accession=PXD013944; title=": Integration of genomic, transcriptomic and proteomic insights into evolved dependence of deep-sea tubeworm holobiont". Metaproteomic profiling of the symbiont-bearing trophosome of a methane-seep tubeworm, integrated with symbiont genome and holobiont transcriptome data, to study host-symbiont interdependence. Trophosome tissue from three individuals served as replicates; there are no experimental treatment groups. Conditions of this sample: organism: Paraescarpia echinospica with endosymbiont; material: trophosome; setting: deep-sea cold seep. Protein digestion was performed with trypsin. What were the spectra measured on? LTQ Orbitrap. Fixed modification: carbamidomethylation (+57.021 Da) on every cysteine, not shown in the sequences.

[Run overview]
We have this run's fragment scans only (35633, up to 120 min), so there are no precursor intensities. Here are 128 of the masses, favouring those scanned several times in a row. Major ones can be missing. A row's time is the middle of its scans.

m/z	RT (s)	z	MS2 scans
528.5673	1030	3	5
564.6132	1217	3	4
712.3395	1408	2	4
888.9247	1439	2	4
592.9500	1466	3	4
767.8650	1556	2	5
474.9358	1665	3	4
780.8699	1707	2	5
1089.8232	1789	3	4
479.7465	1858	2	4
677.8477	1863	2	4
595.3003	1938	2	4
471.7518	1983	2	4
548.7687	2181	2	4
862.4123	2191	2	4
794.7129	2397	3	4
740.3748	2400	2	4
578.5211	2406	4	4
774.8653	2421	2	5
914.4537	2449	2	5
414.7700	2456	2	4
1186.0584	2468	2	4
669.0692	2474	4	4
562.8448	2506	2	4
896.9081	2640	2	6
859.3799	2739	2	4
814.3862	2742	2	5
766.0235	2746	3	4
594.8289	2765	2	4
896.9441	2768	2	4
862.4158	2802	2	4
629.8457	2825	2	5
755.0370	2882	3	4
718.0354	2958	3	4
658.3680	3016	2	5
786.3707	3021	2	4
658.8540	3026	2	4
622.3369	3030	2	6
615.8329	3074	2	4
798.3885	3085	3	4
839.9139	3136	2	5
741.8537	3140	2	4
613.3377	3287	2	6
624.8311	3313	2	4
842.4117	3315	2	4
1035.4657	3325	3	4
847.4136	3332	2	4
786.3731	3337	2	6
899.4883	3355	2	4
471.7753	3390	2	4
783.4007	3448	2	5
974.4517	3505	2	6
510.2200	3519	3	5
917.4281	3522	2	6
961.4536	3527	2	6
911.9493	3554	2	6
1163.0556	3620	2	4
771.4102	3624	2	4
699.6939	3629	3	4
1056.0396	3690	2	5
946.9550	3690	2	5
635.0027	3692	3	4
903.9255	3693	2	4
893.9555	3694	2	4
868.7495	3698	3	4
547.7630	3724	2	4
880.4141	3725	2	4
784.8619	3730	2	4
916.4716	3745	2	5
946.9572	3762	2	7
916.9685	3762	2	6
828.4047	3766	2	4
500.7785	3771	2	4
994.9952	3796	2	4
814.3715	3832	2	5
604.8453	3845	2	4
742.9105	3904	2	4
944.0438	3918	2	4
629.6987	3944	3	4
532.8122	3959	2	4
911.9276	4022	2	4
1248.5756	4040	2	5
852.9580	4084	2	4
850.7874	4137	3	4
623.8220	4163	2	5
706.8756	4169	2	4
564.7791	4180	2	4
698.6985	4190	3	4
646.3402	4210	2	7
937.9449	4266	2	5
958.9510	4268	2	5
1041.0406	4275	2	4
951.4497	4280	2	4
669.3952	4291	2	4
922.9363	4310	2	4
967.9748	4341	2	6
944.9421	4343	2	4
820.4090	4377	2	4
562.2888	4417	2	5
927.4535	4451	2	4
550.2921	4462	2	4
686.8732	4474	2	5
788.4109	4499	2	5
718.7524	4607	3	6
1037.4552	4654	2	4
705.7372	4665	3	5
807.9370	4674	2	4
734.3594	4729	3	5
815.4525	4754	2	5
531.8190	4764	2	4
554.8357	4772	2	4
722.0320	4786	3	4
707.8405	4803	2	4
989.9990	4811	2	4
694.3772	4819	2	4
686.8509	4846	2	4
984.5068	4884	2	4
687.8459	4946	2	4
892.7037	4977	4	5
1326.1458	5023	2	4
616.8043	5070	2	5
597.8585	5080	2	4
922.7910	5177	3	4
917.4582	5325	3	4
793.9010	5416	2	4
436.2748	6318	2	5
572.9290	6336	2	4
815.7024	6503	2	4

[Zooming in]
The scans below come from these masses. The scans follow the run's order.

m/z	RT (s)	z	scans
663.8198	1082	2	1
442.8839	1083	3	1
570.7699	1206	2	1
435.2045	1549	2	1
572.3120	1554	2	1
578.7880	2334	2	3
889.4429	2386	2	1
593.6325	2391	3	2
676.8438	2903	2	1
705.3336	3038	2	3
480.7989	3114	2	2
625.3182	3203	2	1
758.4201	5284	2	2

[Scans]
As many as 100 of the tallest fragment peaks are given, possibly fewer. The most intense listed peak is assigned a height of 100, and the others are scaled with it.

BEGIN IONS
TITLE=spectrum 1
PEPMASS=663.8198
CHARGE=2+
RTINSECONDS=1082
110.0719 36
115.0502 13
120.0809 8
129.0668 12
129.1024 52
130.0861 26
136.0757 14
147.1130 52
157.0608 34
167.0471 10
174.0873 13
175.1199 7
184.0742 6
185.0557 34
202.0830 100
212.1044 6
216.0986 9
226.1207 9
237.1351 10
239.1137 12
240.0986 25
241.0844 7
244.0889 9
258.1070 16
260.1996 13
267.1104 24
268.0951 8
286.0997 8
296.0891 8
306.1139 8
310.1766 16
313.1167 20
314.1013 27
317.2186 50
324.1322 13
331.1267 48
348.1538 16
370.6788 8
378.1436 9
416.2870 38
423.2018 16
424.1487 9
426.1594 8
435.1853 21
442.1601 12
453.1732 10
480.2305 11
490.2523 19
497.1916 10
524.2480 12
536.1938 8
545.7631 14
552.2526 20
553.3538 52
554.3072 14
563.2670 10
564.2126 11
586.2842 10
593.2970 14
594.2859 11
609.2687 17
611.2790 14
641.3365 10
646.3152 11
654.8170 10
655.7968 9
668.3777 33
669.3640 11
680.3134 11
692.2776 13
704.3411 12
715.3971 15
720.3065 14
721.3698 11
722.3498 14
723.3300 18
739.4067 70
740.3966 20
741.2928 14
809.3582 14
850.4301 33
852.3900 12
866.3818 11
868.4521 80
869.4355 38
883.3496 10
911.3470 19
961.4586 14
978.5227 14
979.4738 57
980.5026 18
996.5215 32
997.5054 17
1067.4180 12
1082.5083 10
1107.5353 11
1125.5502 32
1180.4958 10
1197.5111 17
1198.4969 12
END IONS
Ions assigned: {"147.1130": "y1 +K", "260.1996": "y2 +I", "317.2186": "y3 +G", "416.2870": "y4 +V", "553.3538": "y5 +H", "668.3777": "y6 +D", "739.4067": "y7 +A", "868.4521": "y8 +E", "996.5215": "y9 +Q", "1125.5502": "y10 +E", "202.0830": "b2 +SN", "331.1267": "b3 +E", "911.3470": "b8", "1067.4180": "b10 +VG", "129.1024": "y1-H2O", "130.0861": "y1-NH3", "850.4301": "y8-H2O", "979.4738": "y9-NH3", "490.2523": "y9-NH3++", "1107.5353": "y10-H2O", "184.0742": "b2-H2O", "185.0557": "b2-NH3", "313.1167": "b3-H2O", "314.1013": "b3-NH3", "442.1601": "b4-NH3", "497.1916": "b9-NH3++", "174.0873": "a2", "883.3496": "a8", "654.8170": "p-H2O++", "237.1351": "internal HV", "240.0986": "internal EQ-H2O", "258.1070": "internal EQ", "324.1322": "internal ADH", "423.2018": "internal ADHV", "453.1732": "internal EADH", "110.0719": "imm H"}
Best match: SNEQEADHVGIK, probability 99%

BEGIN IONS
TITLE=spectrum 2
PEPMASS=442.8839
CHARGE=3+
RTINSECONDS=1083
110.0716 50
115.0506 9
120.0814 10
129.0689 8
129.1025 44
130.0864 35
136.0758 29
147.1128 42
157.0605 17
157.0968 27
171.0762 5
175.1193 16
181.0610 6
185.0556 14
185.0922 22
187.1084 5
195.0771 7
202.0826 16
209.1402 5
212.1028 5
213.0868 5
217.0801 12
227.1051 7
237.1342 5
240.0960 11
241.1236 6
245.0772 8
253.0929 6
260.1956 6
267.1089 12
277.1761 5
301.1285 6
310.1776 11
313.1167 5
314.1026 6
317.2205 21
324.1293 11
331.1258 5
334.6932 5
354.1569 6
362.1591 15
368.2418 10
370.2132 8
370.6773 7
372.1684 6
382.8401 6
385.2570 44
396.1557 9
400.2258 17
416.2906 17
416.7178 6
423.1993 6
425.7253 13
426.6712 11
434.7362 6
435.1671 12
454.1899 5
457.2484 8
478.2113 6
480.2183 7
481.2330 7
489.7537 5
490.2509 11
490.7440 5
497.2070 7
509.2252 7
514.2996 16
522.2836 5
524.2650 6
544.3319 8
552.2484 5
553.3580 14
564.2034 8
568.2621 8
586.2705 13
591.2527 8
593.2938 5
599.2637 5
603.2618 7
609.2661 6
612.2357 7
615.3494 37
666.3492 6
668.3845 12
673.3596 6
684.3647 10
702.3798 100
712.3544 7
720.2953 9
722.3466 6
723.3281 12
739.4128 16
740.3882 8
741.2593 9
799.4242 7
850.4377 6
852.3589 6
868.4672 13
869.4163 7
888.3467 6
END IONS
Same neutral mass as scan 1, at another charge and at about the same time. Recurring here: that scan's y1, y2, y3, y4, y5, y6, y7 and y8.
Ions assigned: {"147.1128": "y1 +K", "260.1956": "y2 +I", "317.2205": "y3 +G", "416.2906": "y4 +V", "553.3580": "y5 +H", "277.1761": "y5++", "668.3845": "y6 +D", "334.6932": "y6++", "739.4128": "y7 +A", "370.2132": "y7++", "868.4672": "y8 +E", "434.7362": "y8++", "202.0826": "b2 +SN", "331.1258": "b3 +E", "129.1025": "y1-H2O", "130.0864": "y1-NH3", "850.4377": "y8-H2O", "425.7253": "y8-H2O++", "489.7537": "y9-H2O++", "490.2509": "y9-NH3++", "185.0556": "b2-NH3", "313.1167": "b3-H2O", "314.1026": "b3-NH3", "497.2070": "b9-NH3++", "423.1993": "internal ADHV", "110.0716": "imm H"}
Best match: SNEQEADHVGIK, probability 99%

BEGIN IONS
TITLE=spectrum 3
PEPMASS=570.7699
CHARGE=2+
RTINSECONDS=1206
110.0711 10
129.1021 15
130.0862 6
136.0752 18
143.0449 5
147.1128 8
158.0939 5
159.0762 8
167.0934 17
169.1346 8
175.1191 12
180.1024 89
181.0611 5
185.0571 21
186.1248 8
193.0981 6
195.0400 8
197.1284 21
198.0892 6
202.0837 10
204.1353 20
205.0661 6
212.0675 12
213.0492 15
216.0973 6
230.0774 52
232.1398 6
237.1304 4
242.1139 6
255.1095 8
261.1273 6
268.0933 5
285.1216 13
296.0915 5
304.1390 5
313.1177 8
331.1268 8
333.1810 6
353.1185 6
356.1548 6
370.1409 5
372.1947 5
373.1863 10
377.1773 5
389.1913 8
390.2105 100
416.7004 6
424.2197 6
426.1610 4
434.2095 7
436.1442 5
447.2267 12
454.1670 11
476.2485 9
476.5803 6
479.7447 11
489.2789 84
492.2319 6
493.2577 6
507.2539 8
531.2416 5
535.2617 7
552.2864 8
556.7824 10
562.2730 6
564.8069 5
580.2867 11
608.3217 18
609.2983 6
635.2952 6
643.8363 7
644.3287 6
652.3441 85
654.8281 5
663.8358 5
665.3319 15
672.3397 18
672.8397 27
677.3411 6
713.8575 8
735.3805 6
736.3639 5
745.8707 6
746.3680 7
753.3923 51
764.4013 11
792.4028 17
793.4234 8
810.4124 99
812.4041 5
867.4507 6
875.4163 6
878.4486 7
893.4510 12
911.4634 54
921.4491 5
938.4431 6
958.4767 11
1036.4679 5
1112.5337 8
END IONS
Ions assigned: {"175.1191": "y1 +R", "232.1398": "y2 +G", "390.2105": "y4 +GT", "489.2789": "y5 +V", "652.3441": "y6 +Y", "753.3923": "y7 +T", "810.4124": "y8 +G", "911.4634": "y9 +T", "230.0774": "b2 +DN", "331.1268": "b3 +T", "158.0939": "y1-NH3", "372.1947": "y4-H2O", "373.1863": "y4-NH3", "735.3805": "y7-H2O", "736.3639": "y7-NH3", "792.4028": "y8-H2O", "893.4510": "y9-H2O", "447.2267": "y9-H2O++", "212.0675": "b2-H2O", "213.0492": "b2-NH3", "313.1177": "b3-H2O", "370.1409": "b4-H2O", "202.0837": "a2", "159.0762": "internal TG", "198.0892": "internal NT-H2O", "216.0973": "internal NT", "136.0752": "imm Y"}
Best match: DNTGTYVGTGR, probability 99%

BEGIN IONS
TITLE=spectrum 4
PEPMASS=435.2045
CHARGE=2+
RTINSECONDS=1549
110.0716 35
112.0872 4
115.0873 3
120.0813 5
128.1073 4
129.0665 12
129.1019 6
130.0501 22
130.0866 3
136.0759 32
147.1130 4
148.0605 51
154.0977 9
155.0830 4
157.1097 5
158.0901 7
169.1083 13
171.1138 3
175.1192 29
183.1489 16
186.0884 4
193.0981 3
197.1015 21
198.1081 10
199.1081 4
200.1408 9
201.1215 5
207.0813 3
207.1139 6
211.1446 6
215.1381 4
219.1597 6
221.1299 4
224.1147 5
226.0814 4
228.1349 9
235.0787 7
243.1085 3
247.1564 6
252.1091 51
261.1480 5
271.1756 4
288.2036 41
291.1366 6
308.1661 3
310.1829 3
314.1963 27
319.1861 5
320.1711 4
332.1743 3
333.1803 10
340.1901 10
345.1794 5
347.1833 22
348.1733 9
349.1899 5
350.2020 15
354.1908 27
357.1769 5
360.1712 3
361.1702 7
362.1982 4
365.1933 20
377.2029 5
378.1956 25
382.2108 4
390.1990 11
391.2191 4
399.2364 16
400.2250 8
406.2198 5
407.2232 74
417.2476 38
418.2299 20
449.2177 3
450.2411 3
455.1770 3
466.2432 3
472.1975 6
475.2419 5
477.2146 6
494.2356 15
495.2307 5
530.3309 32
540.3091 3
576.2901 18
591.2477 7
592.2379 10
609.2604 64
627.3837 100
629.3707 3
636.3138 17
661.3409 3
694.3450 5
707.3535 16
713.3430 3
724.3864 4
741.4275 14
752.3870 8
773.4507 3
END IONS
Ions assigned: {"148.0605": "y1 +E", "261.1480": "y2 +I", "252.1091": "b2 +HN", "365.1933": "b3 +L", "494.2356": "b4 +E", "609.2604": "b5 +D", "130.0501": "y1-H2O", "347.1833": "b3-H2O", "477.2146": "b4-NH3", "591.2477": "b5-H2O", "592.2379": "b5-NH3", "224.1147": "a2", "466.2432": "a4", "357.1769": "internal NLE", "110.0716": "imm H"}
Best match: HNLEDIE, probability 95%

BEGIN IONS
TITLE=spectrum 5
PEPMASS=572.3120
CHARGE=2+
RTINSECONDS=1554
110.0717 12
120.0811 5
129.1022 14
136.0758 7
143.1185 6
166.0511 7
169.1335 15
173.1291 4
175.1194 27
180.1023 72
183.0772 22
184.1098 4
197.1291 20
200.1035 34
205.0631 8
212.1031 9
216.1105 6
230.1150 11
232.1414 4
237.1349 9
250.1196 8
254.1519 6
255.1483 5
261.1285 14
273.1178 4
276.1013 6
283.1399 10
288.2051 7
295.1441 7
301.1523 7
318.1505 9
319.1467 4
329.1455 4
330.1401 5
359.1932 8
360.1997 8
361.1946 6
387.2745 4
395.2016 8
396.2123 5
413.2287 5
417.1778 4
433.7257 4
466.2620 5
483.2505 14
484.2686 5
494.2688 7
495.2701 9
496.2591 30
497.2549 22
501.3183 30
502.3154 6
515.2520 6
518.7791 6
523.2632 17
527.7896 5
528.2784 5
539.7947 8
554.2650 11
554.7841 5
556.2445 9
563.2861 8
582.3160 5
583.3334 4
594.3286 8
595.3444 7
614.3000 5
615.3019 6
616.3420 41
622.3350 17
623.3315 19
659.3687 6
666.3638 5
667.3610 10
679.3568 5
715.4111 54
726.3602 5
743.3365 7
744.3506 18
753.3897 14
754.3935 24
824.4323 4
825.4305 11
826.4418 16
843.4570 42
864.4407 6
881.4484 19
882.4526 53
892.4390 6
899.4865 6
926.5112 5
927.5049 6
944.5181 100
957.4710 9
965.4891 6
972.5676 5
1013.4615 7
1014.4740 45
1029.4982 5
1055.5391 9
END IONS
Ions assigned: {"175.1194": "y1 +R", "288.2051": "y2 +L", "387.2745": "y3 +V", "501.3183": "y4 +N", "616.3420": "y5 +D", "715.4111": "y6 +V", "944.5181": "y8 +TQ", "200.1035": "b2 +AQ", "301.1523": "b3 +T", "528.2784": "b5 +QV", "826.4418": "y7-NH3", "413.2287": "y7-H2O++", "926.5112": "y8-H2O", "527.7896": "y9-H2O++", "183.0772": "b2-NH3", "283.1399": "b3-H2O", "329.1455": "internal VDN"}
Best match: AQTQVDNVLR, probability 99%

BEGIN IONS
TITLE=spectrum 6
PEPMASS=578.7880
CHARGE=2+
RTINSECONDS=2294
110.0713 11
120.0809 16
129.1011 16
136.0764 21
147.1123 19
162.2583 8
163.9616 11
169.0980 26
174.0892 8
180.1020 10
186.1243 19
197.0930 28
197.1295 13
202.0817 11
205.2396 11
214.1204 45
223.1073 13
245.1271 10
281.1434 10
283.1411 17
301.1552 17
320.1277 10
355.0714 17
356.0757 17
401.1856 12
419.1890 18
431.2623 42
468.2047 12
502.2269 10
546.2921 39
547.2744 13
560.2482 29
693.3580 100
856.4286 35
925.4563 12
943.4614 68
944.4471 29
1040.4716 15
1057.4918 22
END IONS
Ions assigned: {"147.1123": "y1 +K", "431.2623": "y4 +GNL", "546.2921": "y5 +D", "693.3580": "y6 +F", "856.4286": "y7 +Y", "943.4614": "y8 +S", "1057.4918": "y9 +N", "214.1204": "b2 +VN", "301.1552": "b3 +S", "925.4563": "y8-H2O", "1040.4716": "y9-NH3", "197.0930": "b2-NH3", "283.1411": "b3-H2O", "186.1243": "a2", "174.0892": "internal NS-CO", "202.0817": "internal NS", "320.1277": "internal FDG", "120.0809": "imm F", "136.0764": "imm Y"}
Best match: VNSYFDGNLK, probability 99%

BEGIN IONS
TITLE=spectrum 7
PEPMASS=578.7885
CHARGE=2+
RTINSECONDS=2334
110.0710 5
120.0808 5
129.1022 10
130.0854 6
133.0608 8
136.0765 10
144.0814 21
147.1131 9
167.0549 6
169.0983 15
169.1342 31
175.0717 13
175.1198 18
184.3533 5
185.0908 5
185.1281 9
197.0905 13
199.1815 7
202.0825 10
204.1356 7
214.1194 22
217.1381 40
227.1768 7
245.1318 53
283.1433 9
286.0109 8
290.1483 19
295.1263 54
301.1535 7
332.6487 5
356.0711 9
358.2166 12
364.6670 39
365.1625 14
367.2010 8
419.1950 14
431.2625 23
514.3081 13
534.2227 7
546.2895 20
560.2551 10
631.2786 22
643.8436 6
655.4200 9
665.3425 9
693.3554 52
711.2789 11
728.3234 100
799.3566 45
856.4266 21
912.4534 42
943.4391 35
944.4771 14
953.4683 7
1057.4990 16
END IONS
Same precursor as scan 6. Recurring here: that scan's b2, b3, y1, y4, y5, y6, y7 and y9.
Ions assigned: {"147.1131": "y1 +K", "431.2625": "y4 +GNL", "546.2895": "y5 +D", "693.3554": "y6 +F", "856.4266": "y7 +Y", "1057.4990": "y9 +NS", "214.1194": "b2 +VN", "301.1535": "b3 +S", "129.1022": "y1-H2O", "130.0854": "y1-NH3", "197.0905": "b2-NH3", "283.1433": "b3-H2O", "120.0808": "imm F", "136.0765": "imm Y"}
Best match: VNSYFDGNLK, probability 99%

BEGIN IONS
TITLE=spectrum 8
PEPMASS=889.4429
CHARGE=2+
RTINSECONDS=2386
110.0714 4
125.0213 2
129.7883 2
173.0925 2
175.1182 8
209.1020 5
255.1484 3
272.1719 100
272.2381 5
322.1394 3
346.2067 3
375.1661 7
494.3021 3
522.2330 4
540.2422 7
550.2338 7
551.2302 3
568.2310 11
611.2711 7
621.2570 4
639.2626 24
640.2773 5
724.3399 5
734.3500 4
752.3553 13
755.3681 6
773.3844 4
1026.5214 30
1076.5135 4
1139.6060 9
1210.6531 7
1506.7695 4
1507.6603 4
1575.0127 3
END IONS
Ions assigned: {"175.1182": "y1 +R", "272.1719": "y2 +P", "773.3844": "y7", "1026.5214": "y10 +PGV", "1139.6060": "y11 +L", "1210.6531": "y12 +A", "568.2310": "b5", "639.2626": "b6 +A", "752.3553": "b7 +L", "255.1484": "y2-NH3", "755.3681": "y7-H2O", "550.2338": "b5-H2O", "621.2570": "b6-H2O", "734.3500": "b7-H2O", "540.2422": "a5", "173.0925": "internal TA", "209.1020": "internal AH", "110.0714": "imm H"}
Best match: EETAHALPGVALDSDPR, probability 90%

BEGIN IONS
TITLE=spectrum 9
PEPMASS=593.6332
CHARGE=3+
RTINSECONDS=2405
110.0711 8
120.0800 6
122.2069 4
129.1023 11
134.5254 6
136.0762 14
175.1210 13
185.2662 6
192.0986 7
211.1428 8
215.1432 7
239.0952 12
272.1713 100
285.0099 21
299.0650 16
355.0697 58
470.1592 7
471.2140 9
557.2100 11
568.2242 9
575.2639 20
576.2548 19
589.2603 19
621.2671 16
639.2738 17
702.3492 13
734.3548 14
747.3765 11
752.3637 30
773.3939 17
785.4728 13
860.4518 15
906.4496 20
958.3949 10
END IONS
Ions assigned: {"175.1210": "y1 +R", "272.1713": "y2 +P", "589.2603": "y5 +DSD", "702.3492": "y6 +L", "773.3939": "y7 +A", "639.2738": "b6", "752.3637": "b7 +L", "906.4496": "b9 +PG", "621.2671": "b6-H2O", "734.3548": "b7-H2O", "110.0711": "imm H"}
Best match: EETAHALPGVALDSDPR at M+1, probability 99%

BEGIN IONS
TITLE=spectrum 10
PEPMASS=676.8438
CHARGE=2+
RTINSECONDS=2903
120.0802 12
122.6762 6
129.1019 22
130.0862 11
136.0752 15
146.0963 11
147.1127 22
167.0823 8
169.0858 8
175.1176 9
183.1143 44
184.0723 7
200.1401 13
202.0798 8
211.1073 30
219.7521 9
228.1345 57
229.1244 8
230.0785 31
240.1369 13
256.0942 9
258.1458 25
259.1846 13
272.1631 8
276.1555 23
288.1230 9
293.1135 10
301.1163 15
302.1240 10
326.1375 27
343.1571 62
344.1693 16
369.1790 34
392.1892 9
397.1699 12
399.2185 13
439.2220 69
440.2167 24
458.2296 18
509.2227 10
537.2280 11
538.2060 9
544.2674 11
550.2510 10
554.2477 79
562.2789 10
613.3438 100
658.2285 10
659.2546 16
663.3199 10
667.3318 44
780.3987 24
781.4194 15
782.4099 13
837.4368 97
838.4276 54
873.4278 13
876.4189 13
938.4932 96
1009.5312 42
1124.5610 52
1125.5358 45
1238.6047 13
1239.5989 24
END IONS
Ions assigned: {"147.1127": "y1 +K", "276.1555": "y2 +E", "439.2220": "y3 +Y", "554.2477": "y4 +D", "667.3318": "y5 +I", "780.3987": "y6 +L", "837.4368": "y7 +G", "938.4932": "y8 +T", "1124.5610": "y10 +EG", "1238.6047": "y11 +N", "228.1345": "b2 +LN", "129.1019": "y1-H2O", "130.0862": "y1-NH3", "258.1458": "y2-H2O", "537.2280": "y4-NH3", "211.1073": "b2-NH3", "397.1699": "b4-NH3", "781.4194": "b8-NH3", "200.1401": "a2", "272.1631": "internal TGL", "293.1135": "internal YE", "301.1163": "internal NEG", "136.0752": "imm Y", "1239.5989": "y11 isotope"}
Best match: LNEGTGLIDYEK at M+1, probability 99%

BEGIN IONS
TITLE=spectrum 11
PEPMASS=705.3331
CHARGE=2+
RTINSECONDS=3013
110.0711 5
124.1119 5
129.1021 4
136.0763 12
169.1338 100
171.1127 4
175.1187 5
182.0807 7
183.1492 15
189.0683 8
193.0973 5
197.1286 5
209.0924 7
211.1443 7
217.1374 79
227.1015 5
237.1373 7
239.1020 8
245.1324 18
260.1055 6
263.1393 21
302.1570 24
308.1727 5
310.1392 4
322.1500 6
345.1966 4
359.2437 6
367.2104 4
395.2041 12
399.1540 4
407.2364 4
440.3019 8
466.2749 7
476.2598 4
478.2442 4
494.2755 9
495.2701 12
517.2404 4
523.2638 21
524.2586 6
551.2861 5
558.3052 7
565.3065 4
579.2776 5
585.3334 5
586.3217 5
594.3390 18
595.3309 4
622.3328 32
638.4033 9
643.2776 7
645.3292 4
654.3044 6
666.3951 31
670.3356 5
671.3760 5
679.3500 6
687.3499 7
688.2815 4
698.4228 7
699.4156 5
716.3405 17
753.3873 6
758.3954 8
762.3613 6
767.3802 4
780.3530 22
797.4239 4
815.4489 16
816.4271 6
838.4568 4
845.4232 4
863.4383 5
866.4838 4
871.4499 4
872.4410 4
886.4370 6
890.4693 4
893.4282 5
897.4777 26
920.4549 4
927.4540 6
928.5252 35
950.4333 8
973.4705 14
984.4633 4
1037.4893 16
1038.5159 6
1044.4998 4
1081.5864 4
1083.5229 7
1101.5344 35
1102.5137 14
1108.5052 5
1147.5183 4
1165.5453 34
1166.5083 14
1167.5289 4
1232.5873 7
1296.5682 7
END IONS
Ions assigned: {"182.0807": "y1 +Y", "239.1020": "y2 +G", "643.2776": "y6", "893.4282": "y8 +IH", "950.4333": "y9 +G", "1037.4893": "y10 +S", "1108.5052": "y11 +A", "1165.5453": "y12 +G", "1296.5682": "y13 +M", "245.1324": "b2 +LM", "302.1570": "b3 +G", "517.2404": "b6 +ASG", "767.3802": "b8 +IH", "579.2776": "y6-CH4SO", "886.4370": "y9-CH4SO", "973.4705": "y10-CH4SO", "1101.5344": "y12-CH4SO", "1147.5183": "y12-H2O", "217.1374": "a2", "260.1055": "internal MGA", "308.1727": "internal GIH", "395.2041": "internal SGIH", "407.2364": "internal GIHV", "110.0711": "imm H", "136.0763": "imm Y"}
Best match: LMGASGIHVGTM(+15.99)GY, probability 99%

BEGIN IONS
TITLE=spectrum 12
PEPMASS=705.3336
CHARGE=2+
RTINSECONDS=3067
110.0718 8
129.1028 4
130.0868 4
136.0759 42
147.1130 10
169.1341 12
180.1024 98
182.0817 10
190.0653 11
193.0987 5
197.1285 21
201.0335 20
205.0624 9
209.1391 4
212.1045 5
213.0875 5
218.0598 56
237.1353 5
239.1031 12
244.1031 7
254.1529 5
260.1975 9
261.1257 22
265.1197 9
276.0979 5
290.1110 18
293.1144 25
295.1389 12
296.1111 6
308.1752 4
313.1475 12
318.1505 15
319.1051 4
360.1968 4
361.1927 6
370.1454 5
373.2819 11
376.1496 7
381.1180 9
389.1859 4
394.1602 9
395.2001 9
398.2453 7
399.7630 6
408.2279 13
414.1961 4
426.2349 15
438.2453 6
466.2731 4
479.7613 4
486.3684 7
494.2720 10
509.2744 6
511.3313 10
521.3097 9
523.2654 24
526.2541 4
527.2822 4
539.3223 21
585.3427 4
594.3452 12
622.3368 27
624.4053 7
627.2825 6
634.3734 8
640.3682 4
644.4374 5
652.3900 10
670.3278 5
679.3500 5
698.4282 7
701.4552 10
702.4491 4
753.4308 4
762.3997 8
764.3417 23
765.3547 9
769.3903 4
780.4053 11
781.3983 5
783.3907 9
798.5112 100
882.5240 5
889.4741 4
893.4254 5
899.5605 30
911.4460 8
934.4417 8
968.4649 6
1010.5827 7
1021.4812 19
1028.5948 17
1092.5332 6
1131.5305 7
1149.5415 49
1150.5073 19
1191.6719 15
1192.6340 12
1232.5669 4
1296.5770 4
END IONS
The same precursor as scan 11. A modification may sit on another residue here, which would move the fragments between the two sites. The peaks in common include that scan's y1, y2 and y13.
Ions assigned: {"182.0817": "y1 +Y", "239.1031": "y2 +G", "370.1454": "y3 +M", "627.2825": "y6 +VGT", "764.3417": "y7 +H", "934.4417": "y9 +GI", "1021.4812": "y10 +S", "1149.5415": "y12 +GA", "1296.5770": "y13 +M(+15.99)", "261.1257": "b2 +LM(+15.99)", "318.1505": "b3 +G", "389.1859": "b4 +A", "783.3907": "b8", "1131.5305": "y12-H2O", "197.1285": "b2-CH4SO", "254.1529": "b3-CH4SO", "361.1927": "a4", "308.1752": "internal GIH", "110.0718": "imm H", "136.0759": "imm Y"}
Best match: LM(+15.99)GASGIHVGTMGY, probability 99%

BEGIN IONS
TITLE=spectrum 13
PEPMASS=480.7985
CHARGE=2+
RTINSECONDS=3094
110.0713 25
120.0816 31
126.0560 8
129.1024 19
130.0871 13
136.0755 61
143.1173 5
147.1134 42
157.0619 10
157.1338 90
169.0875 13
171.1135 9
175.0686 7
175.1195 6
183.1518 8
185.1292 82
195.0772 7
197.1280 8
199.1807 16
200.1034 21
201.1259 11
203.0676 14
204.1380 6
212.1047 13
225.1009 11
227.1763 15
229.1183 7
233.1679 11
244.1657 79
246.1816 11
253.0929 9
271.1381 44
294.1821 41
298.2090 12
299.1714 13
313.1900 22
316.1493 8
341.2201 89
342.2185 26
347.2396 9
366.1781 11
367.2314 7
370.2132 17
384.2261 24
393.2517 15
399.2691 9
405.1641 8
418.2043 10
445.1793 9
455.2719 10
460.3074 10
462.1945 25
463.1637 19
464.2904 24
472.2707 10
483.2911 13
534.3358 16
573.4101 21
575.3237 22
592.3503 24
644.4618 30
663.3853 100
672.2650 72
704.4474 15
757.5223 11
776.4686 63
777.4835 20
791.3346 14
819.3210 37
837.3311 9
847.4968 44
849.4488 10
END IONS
Ions assigned: {"147.1134": "y1 +K", "294.1821": "y2 +F", "393.2517": "y3 +V", "464.2904": "y4 +A", "592.3503": "y5 +Q", "663.3853": "y6 +A", "776.4686": "y7 +I", "185.1292": "b2 +IA", "129.1024": "y1-H2O", "130.0871": "y1-NH3", "575.3237": "y5-NH3", "157.1338": "a2", "299.1714": "internal QAV", "313.1900": "internal IAQ", "370.2132": "internal AQAV", "384.2261": "internal AIAQ", "120.0816": "imm F"}
Best match: IAIAQAVFK, probability 99%

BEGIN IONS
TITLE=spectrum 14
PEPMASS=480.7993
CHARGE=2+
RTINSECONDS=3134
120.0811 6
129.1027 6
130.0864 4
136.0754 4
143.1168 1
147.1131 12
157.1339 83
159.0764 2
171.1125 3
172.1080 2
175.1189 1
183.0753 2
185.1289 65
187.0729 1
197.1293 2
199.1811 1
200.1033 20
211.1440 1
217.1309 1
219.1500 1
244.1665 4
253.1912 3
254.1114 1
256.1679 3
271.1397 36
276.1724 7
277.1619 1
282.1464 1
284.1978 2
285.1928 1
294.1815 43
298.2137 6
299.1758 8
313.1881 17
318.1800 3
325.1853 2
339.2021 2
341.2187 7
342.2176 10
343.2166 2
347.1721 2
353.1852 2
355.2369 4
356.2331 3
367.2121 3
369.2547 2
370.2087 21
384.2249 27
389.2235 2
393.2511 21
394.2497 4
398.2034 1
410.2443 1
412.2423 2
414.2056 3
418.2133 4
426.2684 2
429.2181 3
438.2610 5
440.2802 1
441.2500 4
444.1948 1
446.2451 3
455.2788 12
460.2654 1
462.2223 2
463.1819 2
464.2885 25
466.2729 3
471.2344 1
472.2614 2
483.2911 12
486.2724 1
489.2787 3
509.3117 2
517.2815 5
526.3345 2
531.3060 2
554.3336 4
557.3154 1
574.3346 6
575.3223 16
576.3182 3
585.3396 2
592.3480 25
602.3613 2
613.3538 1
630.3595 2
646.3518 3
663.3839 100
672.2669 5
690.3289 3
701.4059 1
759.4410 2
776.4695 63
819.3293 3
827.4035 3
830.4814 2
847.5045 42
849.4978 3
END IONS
The same precursor as scan 13. The peaks in common include that scan's b2, y1, y2, y3, y4, y5, y6 and y7.
Ions assigned: {"147.1131": "y1 +K", "294.1815": "y2 +F", "393.2511": "y3 +V", "464.2885": "y4 +A", "592.3480": "y5 +Q", "663.3839": "y6 +A", "776.4695": "y7 +I", "847.5045": "y8 +A", "185.1289": "b2 +IA", "298.2137": "b3 +I", "369.2547": "b4 +A", "129.1027": "y1-H2O", "130.0864": "y1-NH3", "276.1724": "y2-H2O", "575.3223": "y5-NH3", "646.3518": "y6-NH3", "759.4410": "y7-NH3", "830.4814": "y8-NH3", "157.1339": "a2", "143.1168": "internal AV-CO", "171.1125": "internal AV", "172.1080": "internal AQ-CO", "200.1033": "internal AQ", "256.1679": "internal AIA", "271.1397": "internal AQA", "313.1881": "internal IAQ", "318.1800": "internal AVF", "370.2087": "internal AQAV", "384.2249": "internal AIAQ", "446.2451": "internal QAVF", "120.0811": "imm F"}
Best match: IAIAQAVFK, probability 99%

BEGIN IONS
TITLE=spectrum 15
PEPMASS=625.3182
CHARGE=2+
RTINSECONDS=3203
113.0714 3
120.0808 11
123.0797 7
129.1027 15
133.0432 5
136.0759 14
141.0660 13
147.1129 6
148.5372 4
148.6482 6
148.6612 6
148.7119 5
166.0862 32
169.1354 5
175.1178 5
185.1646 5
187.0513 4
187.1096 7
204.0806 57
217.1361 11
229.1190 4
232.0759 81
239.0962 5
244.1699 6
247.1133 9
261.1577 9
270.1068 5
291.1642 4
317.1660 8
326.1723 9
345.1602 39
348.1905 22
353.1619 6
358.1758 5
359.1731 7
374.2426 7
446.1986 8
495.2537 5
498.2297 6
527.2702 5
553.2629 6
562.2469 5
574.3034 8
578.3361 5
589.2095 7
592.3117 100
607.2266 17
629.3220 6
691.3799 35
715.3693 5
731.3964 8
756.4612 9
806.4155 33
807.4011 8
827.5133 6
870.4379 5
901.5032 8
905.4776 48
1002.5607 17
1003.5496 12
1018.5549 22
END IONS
Ions assigned: {"147.1129": "y1 +K", "291.1642": "y3 +GS", "348.1905": "y4 +G", "495.2537": "y5 +F", "592.3117": "y6 +P", "691.3799": "y7 +V", "806.4155": "y8 +D", "905.4776": "y9 +V", "1018.5549": "y10 +I", "232.0759": "b2 +CA", "345.1602": "b3 +I", "129.1027": "y1-H2O", "574.3034": "y6-H2O", "133.0432": "a1", "204.0806": "a2", "317.1660": "a3", "359.1731": "internal PFGG", "120.0808": "imm F"}
Best match: CAIVDVPFGGSK, probability 99%

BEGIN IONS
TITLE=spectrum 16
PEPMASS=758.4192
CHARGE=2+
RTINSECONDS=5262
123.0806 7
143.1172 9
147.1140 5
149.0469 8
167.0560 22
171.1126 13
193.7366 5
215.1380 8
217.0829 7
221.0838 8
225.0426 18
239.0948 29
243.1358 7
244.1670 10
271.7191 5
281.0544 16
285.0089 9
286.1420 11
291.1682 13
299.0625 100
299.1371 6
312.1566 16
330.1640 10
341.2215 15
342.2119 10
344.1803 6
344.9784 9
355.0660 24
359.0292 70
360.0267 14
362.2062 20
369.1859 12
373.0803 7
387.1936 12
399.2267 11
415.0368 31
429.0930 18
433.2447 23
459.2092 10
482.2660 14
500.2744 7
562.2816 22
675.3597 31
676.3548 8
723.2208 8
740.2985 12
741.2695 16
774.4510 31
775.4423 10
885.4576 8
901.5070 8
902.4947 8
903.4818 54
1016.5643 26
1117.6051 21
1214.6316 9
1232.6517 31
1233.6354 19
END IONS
Ions assigned: {"147.1140": "y1 +K", "291.1682": "y3 +GS", "362.2062": "y4 +A", "433.2447": "y5 +A", "562.2816": "y6 +E", "675.3597": "y7 +L", "774.4510": "y8 +V", "903.4818": "y9 +E", "1016.5643": "y10 +L", "1117.6051": "y11 +T", "1232.6517": "y12 +D", "171.1126": "b2 +LG", "399.2267": "b4 +ID", "500.2744": "b5 +T", "885.4576": "y9-H2O", "1214.6316": "y12-H2O", "482.2660": "b5-H2O", "143.1172": "a2", "286.1420": "internal GID", "459.2092": "internal DTLE"}
Best match: LGIDTLEVLEAAGSK, probability 99%

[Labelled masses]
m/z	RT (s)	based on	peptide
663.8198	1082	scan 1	SNEQEADHVGIK
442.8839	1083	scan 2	SNEQEADHVGIK
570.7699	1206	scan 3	DNTGTYVGTGR
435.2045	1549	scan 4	HNLEDIE
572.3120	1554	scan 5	AQTQVDNVLR
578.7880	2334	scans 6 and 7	VNSYFDGNLK
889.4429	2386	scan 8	EETAHALPGVALDSDPR
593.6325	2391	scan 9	EETAHALPGVALDSDPR at M+1
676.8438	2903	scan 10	LNEGTGLIDYEK at M+1
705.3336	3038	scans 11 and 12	LM(+15.99)GASGIHVGTMGY
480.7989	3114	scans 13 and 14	IAIAQAVFK
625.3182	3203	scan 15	CAIVDVPFGGSK
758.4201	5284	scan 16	LGIDTLEVLEAAGSK